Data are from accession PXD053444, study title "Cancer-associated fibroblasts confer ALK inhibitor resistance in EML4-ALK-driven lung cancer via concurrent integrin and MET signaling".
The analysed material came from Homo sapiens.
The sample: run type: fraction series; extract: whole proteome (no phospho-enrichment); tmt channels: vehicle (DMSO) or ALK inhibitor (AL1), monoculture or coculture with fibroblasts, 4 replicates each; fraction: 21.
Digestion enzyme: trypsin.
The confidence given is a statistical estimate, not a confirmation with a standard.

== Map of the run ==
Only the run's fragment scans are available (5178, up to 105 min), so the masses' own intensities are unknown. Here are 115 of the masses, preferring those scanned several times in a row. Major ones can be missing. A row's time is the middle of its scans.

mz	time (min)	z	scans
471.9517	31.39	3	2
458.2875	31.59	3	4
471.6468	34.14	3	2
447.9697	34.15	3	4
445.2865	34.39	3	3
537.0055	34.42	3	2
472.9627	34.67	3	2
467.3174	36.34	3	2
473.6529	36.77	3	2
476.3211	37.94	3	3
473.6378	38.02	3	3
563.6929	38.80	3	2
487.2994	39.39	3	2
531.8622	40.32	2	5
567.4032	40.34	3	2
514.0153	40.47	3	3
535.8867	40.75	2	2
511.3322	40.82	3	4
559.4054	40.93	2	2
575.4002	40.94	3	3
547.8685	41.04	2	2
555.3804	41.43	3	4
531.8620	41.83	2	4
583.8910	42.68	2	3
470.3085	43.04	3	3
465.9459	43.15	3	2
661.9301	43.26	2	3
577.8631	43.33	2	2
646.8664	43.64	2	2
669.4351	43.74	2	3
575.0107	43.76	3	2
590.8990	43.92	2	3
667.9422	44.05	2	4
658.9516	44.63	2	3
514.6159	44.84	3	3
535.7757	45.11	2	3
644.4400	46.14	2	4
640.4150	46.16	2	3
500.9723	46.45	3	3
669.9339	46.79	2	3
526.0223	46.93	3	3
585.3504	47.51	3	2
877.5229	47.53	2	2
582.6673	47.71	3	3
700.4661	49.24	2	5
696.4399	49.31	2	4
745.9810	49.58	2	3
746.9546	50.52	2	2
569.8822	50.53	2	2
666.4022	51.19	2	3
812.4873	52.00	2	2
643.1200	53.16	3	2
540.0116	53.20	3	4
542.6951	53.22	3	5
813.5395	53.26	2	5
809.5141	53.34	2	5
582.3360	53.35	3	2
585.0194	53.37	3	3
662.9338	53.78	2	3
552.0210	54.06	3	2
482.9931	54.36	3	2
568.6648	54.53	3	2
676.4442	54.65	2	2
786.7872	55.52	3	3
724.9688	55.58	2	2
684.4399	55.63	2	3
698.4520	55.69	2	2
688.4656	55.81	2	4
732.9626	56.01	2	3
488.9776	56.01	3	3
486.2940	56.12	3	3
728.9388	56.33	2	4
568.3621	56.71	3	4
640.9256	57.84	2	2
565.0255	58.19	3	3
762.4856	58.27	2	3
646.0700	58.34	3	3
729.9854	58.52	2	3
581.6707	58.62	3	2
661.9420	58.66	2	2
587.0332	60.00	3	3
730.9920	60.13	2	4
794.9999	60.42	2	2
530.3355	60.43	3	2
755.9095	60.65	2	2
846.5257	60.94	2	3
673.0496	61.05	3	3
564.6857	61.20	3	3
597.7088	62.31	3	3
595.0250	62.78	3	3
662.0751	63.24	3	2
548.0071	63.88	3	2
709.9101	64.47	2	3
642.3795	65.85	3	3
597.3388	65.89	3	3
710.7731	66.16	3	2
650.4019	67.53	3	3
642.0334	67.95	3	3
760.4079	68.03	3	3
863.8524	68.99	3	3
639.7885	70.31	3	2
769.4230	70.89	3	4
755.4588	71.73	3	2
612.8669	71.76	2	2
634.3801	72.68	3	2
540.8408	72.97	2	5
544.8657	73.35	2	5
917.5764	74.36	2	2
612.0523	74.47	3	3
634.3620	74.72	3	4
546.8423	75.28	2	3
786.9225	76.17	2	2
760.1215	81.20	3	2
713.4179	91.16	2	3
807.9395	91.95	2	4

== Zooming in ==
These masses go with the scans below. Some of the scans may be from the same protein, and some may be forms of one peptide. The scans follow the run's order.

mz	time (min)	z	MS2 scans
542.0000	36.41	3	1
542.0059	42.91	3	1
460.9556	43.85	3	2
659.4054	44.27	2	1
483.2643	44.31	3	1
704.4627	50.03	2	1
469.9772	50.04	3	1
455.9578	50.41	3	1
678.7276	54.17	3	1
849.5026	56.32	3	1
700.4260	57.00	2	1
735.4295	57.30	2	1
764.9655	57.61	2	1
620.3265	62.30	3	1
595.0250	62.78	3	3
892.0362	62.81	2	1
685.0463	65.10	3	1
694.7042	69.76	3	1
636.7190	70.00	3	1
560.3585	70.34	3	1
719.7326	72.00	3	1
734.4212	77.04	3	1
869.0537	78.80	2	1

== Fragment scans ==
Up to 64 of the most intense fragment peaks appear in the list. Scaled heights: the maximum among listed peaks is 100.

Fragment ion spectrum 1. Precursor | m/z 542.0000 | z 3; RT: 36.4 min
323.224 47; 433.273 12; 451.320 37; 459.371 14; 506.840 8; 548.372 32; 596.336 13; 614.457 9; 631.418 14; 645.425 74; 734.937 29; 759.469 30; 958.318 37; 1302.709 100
Call: [TMTpro]-QYLRNPPK[TMTpro]
Probability correct: 99%
Annotated peaks: 451.320 -> y1, 548.372 -> y2, 645.425 -> y3, 759.469 -> y4, 433.273 -> b1, 596.336 -> b2

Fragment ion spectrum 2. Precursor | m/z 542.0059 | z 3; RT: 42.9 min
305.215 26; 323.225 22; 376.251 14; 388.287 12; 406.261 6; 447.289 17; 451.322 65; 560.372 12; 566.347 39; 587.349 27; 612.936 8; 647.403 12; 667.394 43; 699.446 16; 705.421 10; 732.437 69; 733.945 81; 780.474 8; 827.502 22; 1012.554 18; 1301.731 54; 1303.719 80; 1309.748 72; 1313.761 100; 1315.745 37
Call: [TMTpro]-AALRQITDK[TMTpro]
Probability correct: 99%
Annotated peaks: 451.322 -> y1, 566.347 -> y2, 667.394 -> y3, 780.474 -> y4, 376.251 -> b1, 447.289 -> b2, 560.372 -> b3, 587.349 -> b8^2+, 699.446 -> b4-17, 827.502 -> b5-17, 305.215 -> whole tag

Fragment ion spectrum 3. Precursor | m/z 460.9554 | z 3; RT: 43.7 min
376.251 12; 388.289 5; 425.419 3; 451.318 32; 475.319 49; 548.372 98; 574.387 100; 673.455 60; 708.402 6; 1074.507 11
Call: [TMTpro]-AVVVC[Carbamidomethyl]PK[TMTpro]
Probability correct: 99%
Annotated peaks: 451.318 -> y1, 548.372 -> y2, 708.402 -> y3, 376.251 -> b1, 475.319 -> b2, 574.387 -> b3, 673.455 -> b4

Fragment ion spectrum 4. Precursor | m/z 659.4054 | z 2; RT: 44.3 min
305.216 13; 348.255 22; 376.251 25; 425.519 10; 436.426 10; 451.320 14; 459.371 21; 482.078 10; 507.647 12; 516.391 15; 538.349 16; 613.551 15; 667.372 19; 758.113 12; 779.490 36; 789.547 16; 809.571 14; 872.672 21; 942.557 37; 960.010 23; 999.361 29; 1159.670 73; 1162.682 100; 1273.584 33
Call: [TMTpro]-AYGALSK[TMTpro]
Probability correct: 85%
Alternative assignments: anything else 15%
Annotated peaks: 451.320 -> y1, 538.349 -> y2, 779.490 -> y5, 942.557 -> y6, 376.251 -> b1, 667.372 -> b4, 348.255 -> a1, 305.216 -> whole tag

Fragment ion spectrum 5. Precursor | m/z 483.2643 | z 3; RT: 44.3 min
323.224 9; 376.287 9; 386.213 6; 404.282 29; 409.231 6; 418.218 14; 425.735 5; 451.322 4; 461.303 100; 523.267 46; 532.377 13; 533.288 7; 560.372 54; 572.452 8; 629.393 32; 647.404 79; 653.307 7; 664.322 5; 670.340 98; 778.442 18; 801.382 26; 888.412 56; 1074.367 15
Call: [TMTpro]-VGVSMFNRPH
Probability correct: 99%
Annotated peaks: 409.231 -> y3, 523.267 -> y4, 670.340 -> y5, 801.382 -> y6, 888.412 -> y7, 404.282 -> b1, 461.303 -> b2, 560.372 -> b3, 647.404 -> b4, 778.442 -> b5, 653.307 -> y5-17, 629.393 -> b4-18, 376.287 -> a1, 532.377 -> a3, 418.218 -> int(FNR)

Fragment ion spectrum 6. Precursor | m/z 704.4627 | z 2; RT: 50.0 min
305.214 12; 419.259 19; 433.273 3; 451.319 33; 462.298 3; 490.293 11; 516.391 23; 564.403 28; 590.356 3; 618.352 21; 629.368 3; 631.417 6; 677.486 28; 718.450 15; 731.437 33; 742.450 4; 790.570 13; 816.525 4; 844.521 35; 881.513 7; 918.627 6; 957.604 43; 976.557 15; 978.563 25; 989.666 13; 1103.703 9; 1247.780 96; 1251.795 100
Call: [TMTpro]-NAQIILK[TMTpro]
Probability correct: 99%
Annotated peaks: 451.319 -> y1, 564.403 -> y2, 677.486 -> y3, 790.570 -> y4, 918.627 -> y5, 989.666 -> y6, 419.259 -> b1, 490.293 -> b2, 618.352 -> b3, 731.437 -> b4, 844.521 -> b5, 957.604 -> b6, 462.298 -> a2, 590.356 -> a3, 816.525 -> a5, 305.214 -> whole tag

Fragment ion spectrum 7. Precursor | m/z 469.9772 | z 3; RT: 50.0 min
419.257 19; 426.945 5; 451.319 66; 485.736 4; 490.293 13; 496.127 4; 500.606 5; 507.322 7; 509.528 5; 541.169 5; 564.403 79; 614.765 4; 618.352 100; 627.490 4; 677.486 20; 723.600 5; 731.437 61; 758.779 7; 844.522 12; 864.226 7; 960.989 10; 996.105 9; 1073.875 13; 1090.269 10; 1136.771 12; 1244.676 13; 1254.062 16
The same neutral mass as scan 6, at another charge and at about the same time. Shared peaks include that scan's b1, b2, b3, b4, b5, y1, y2 and y3.
Call: [TMTpro]-NAQIILK[TMTpro]
Probability correct: 99%
Annotated peaks: 451.319 -> y1, 564.403 -> y2, 677.486 -> y3, 419.257 -> b1, 490.293 -> b2, 618.352 -> b3, 731.437 -> b4, 844.522 -> b5

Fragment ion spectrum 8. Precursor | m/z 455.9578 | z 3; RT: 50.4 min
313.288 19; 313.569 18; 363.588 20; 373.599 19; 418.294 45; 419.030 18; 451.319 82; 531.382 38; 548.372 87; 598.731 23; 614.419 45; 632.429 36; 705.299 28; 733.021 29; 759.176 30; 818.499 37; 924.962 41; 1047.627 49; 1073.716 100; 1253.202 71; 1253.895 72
Call: [TMTpro]-LLTADPK[TMTpro]
Probability correct: 90%
Alternative assignments: [TMTpro]-IITADPK[TMTpro] 5%
I/L variants: identical fragment masses.
Annotated peaks for the leading candidate: 451.319 -> y1, 548.372 -> y2, 418.294 -> b1, 531.382 -> b2, 632.429 -> b3, 818.499 -> b5, 614.419 -> b3-18

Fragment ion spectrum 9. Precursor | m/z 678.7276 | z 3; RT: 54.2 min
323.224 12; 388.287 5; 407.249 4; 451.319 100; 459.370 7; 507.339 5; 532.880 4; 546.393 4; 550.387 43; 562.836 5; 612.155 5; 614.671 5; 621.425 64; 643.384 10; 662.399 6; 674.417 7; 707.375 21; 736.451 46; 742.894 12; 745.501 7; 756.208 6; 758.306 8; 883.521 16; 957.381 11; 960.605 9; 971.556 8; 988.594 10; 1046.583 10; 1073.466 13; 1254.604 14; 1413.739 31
Call: [TMTpro]-RAQLSQYFDAVK[TMTpro]
Probability correct: 99%
Annotated peaks: 451.319 -> y1, 550.387 -> y2, 621.425 -> y3, 736.451 -> y4, 883.521 -> y5, 1046.583 -> y6, 988.594 -> b6, 1413.739 -> b9, 707.375 -> b9^2+, 742.894 -> b10^2+, 643.384 -> b3-17, 971.556 -> b6-17

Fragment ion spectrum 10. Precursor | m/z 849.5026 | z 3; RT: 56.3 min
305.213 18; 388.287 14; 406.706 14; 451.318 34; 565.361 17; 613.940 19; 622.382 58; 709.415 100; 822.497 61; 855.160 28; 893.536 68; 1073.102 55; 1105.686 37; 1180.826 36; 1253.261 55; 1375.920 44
Call: [TMTpro]-ELQRQASPNIVIALSGNK[TMTpro]
Probability correct: 90%
Annotated peaks: 451.318 -> y1, 565.361 -> y2, 622.382 -> y3, 709.415 -> y4, 822.497 -> y5, 893.536 -> y6, 1105.686 -> y8, 305.213 -> whole tag

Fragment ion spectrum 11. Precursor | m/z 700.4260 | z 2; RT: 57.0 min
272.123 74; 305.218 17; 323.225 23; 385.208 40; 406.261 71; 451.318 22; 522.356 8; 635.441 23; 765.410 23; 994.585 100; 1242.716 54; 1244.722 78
Call: [TMTpro]-TPFDLAK[TMTpro]
Probability correct: 95%
Annotated peaks: 451.318 -> y1, 522.356 -> y2, 635.441 -> y3, 994.585 -> y6, 406.261 -> b1, 765.410 -> b4

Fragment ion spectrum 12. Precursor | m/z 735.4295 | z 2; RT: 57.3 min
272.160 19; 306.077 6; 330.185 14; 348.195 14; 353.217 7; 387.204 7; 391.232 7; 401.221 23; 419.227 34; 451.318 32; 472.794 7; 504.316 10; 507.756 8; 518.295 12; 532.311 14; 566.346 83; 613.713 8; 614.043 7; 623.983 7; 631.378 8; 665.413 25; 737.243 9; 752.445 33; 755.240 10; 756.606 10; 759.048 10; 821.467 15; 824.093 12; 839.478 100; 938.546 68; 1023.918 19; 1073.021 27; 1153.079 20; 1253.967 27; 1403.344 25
Call: FLSAIVSSVDK[TMTpro]
Probability correct: 99%
Annotated peaks: 451.318 -> y1, 566.346 -> y2, 665.413 -> y3, 752.445 -> y4, 839.478 -> y5, 938.546 -> y6, 348.195 -> b3, 419.227 -> b4, 532.311 -> b5, 631.378 -> b6, 821.467 -> y5-18, 401.221 -> b4-18, 391.232 -> a4, 504.316 -> a5, 272.160 -> int(LSA)

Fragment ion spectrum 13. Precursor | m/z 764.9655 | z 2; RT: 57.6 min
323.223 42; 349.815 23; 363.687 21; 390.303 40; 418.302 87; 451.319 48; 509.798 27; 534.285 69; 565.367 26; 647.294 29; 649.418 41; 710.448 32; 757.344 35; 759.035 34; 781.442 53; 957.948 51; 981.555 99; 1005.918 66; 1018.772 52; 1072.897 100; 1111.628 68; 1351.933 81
Call: [TMTpro]-IFSEVTPK[TMTpro]
Probability correct: 99%
Annotated peaks: 451.319 -> y1, 649.418 -> y3, 1111.628 -> y7, 565.367 -> b2, 781.442 -> b4, 981.555 -> b6, 390.303 -> a1

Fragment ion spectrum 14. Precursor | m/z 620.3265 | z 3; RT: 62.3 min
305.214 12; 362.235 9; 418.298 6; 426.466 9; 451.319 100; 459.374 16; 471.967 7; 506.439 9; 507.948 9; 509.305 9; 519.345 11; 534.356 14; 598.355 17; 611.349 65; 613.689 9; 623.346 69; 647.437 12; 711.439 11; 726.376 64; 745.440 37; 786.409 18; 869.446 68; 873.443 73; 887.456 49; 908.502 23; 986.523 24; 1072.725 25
Call: [TMTpro]-GFNYTVFDC[Carbamidomethyl]K[TMTpro]
Probability correct: 99%
Annotated peaks: 451.319 -> y1, 611.349 -> y2, 726.376 -> y3, 873.443 -> y4, 362.235 -> b1, 509.305 -> b2, 623.346 -> b3, 786.409 -> b4, 887.456 -> b5, 986.523 -> b6, 869.446 -> b5-18, 305.214 -> whole tag

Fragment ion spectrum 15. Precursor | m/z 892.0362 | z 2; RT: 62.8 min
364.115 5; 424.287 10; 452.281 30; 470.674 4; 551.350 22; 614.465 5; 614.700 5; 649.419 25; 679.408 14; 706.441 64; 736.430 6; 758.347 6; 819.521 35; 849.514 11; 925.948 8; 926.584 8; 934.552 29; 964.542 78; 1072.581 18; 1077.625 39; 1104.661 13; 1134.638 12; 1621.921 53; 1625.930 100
Call: [TMTpro]-FVQGLDIGPTK[TMTpro]
Probability correct: 99%
Annotated peaks: 649.419 -> y3, 706.441 -> y4, 819.521 -> y5, 934.552 -> y6, 1104.661 -> y8, 452.281 -> b1, 551.350 -> b2, 679.408 -> b3, 736.430 -> b4, 849.514 -> b5, 964.542 -> b6, 1077.625 -> b7, 1134.638 -> b8, 424.287 -> a1

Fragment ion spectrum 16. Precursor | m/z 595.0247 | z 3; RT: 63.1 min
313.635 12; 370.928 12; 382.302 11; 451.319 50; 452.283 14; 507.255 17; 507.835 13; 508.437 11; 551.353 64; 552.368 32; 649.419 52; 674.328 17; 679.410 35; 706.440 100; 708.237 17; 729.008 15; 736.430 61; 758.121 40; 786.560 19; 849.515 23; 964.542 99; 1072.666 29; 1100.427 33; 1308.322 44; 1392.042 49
Same neutral mass as scan 15, in a different charge state and at about the same time. Recurring here: that scan's b1, b2, b3, b4, b5, b6, y3 and y4.
Call: [TMTpro]-FVQGLDIGPTK[TMTpro]
Probability correct: 99%
Annotated peaks: 451.319 -> y1, 552.368 -> y2, 649.419 -> y3, 706.440 -> y4, 452.283 -> b1, 551.353 -> b2, 679.410 -> b3, 736.430 -> b4, 849.515 -> b5, 964.542 -> b6

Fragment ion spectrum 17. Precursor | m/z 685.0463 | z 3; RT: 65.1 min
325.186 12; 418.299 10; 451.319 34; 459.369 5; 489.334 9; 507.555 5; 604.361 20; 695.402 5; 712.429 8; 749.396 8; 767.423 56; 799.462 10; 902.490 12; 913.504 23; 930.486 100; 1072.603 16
Call: [TMTpro]-LADYYPINSNFK[TMTpro]
Probability correct: 99%
Annotated peaks: 451.319 -> y1, 712.429 -> y3, 799.462 -> y4, 913.504 -> y5, 418.299 -> b1, 489.334 -> b2, 604.361 -> b3, 767.423 -> b4, 930.486 -> b5, 695.402 -> y3-17, 902.490 -> a5, 325.186 -> int(PIN)

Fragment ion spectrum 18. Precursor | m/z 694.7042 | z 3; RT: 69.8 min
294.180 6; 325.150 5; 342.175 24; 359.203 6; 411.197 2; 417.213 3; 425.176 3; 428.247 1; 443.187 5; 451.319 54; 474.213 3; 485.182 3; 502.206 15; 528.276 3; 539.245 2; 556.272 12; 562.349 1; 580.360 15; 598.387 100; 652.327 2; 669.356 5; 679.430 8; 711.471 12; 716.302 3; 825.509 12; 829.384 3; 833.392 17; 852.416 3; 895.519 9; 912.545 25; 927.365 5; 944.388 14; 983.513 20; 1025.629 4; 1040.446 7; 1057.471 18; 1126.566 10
Call: NNLC[Carbamidomethyl]PSGSNIISNLFK[TMTpro]
Probability correct: 99%
Annotated peaks: 451.319 -> y1, 598.387 -> y2, 711.471 -> y3, 825.509 -> y4, 912.545 -> y5, 1025.629 -> y6, 342.175 -> b3, 502.206 -> b4, 944.388 -> b9, 1057.471 -> b10, 895.519 -> y5-17, 325.150 -> b3-17, 485.182 -> b4-17, 927.365 -> b9-17, 1040.446 -> b10-17, 474.213 -> a4, 428.247 -> int(SNII), 443.187 -> int(PSGSN), 556.272 -> int(PSGSNI)

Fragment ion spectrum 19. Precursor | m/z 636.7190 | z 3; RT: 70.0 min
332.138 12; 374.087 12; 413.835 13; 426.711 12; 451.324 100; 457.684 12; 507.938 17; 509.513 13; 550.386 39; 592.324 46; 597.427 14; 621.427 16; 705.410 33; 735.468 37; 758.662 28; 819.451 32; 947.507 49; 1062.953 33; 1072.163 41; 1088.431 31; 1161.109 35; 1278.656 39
Call: [TMTpro]-TGELNQLLNAVK[TMTpro]
Probability correct: 99%
Annotated peaks: 451.324 -> y1, 550.386 -> y2, 621.427 -> y3, 735.468 -> y4, 592.324 -> b3, 705.410 -> b4, 819.451 -> b5, 947.507 -> b6

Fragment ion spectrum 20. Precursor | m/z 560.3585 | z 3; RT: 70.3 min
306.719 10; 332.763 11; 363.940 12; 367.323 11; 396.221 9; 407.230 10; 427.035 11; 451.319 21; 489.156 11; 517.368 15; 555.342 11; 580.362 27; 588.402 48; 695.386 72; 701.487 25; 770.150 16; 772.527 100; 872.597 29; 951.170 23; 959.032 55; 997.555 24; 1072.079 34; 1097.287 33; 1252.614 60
Call: [TMTpro]-LVALAVIDEK[TMTpro]
Probability correct: 99%
Annotated peaks: 451.319 -> y1, 580.362 -> y2, 695.386 -> y3, 517.368 -> b2, 588.402 -> b3, 701.487 -> b4, 772.527 -> b5, 396.221 -> y4-17^2+

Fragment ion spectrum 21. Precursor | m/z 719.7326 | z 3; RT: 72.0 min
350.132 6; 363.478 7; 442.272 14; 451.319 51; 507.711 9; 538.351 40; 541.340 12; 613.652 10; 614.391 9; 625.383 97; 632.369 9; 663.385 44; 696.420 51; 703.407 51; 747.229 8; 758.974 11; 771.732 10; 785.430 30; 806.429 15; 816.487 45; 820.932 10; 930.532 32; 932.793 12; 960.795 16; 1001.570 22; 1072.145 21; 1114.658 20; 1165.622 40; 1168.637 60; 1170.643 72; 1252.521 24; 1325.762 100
Call: [TMTpro]-AQQALNALESMASSK[TMTpro]
Probability correct: 99%
Annotated peaks: 451.319 -> y1, 538.351 -> y2, 625.383 -> y3, 696.420 -> y4, 632.369 -> b3, 703.407 -> b4, 816.487 -> b5, 930.532 -> b6, 1001.570 -> b7, 1114.658 -> b8

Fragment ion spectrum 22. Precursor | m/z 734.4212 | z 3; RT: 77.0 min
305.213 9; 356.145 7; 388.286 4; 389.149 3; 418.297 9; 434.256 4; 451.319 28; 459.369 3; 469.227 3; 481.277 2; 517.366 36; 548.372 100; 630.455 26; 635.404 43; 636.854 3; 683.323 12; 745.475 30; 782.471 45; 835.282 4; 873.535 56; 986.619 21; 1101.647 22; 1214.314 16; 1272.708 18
Call: [TMTpro]-LVIDQIDNGFFSPK[TMTpro]
Probability correct: 99%
Annotated peaks: 451.319 -> y1, 548.372 -> y2, 635.404 -> y3, 782.471 -> y4, 418.297 -> b1, 517.366 -> b2, 630.455 -> b3, 745.475 -> b4, 873.535 -> b5, 986.619 -> b6, 1101.647 -> b7, 1272.708 -> b9, 305.213 -> whole tag

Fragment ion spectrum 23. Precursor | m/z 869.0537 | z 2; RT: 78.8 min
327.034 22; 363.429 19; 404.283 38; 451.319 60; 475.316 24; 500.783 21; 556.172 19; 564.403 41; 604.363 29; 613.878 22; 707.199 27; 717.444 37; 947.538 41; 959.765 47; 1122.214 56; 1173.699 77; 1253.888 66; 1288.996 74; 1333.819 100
Call: [TMTpro]-VAEITELILK[TMTpro]
Probability correct: 99%
Annotated peaks: 451.319 -> y1, 564.403 -> y2, 1333.819 -> y9, 404.283 -> b1, 475.316 -> b2, 604.363 -> b3, 717.444 -> b4, 947.538 -> b6, 1173.699 -> b8

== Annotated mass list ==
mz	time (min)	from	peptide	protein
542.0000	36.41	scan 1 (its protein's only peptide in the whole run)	[TMTpro]-QYLRNPPK[TMTpro]	SHC1 (rests on one peptide)
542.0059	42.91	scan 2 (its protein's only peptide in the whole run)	[TMTpro]-AALRQITDK[TMTpro]	SF3B1 (rests on one peptide)
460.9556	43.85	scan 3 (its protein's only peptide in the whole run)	[TMTpro]-AVVVC[Carbamidomethyl]PK[TMTpro]	HNRNPU (rests on one peptide)
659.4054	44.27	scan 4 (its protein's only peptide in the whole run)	[TMTpro]-AYGALSK[TMTpro]	ZNF668 (rests on one peptide)
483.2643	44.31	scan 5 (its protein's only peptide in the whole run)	[TMTpro]-VGVSMFNRPH	TMEM14C (rests on one peptide)
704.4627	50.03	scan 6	[TMTpro]-NAQIILK[TMTpro]	ITGA2
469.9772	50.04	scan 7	[TMTpro]-NAQIILK[TMTpro]	ITGA2
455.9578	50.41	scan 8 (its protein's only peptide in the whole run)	[TMTpro]-LLTADPK[TMTpro]	SUCLG2 (or a close relative) (rests on one peptide)
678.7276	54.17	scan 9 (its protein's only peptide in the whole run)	[TMTpro]-RAQLSQYFDAVK[TMTpro]	WBP11 (rests on one peptide)
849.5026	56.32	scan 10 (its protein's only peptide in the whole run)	[TMTpro]-ELQRQASPNIVIALSGNK[TMTpro]	RAB5A (rests on one peptide)
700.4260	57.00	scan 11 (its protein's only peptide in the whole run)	[TMTpro]-TPFDLAK[TMTpro]	TRIP4 (rests on one peptide)
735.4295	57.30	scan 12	FLSAIVSSVDK[TMTpro]	IQGAP1
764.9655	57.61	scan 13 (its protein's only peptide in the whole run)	[TMTpro]-IFSEVTPK[TMTpro]	SIRT2 (rests on one peptide)
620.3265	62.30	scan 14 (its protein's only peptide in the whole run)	[TMTpro]-GFNYTVFDC[Carbamidomethyl]K[TMTpro]	DNAAF10 (rests on one peptide)
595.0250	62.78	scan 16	[TMTpro]-FVQGLDIGPTK[TMTpro]	ITGA2
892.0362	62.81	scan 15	[TMTpro]-FVQGLDIGPTK[TMTpro]	ITGA2
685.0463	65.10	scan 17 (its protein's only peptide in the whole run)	[TMTpro]-LADYYPINSNFK[TMTpro]	SLC4A4 (rests on one peptide)
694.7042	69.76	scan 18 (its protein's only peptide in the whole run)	NNLC[Carbamidomethyl]PSGSNIISNLFK[TMTpro]	CD81 (rests on one peptide)
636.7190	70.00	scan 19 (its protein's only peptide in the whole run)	[TMTpro]-TGELNQLLNAVK[TMTpro]	TRIP11 (rests on one peptide)
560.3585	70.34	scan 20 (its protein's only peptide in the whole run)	[TMTpro]-LVALAVIDEK[TMTpro]	TMX3 (rests on one peptide)
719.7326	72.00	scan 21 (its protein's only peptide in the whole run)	[TMTpro]-AQQALNALESMASSK[TMTpro]	EPG5 (rests on one peptide)
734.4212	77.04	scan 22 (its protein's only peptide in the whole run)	[TMTpro]-LVIDQIDNGFFSPK[TMTpro]	PYGL (rests on one peptide)
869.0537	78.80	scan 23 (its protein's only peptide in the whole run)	[TMTpro]-VAEITELILK[TMTpro]	EXOSC9 (rests on one peptide)

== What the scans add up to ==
- Scans 6, 7, 15 and 16: 2 peptides of Integrin alpha-2 (ITGA2, P17301). These scans cover residues 198-208 and 672-678 of its 1181 residues.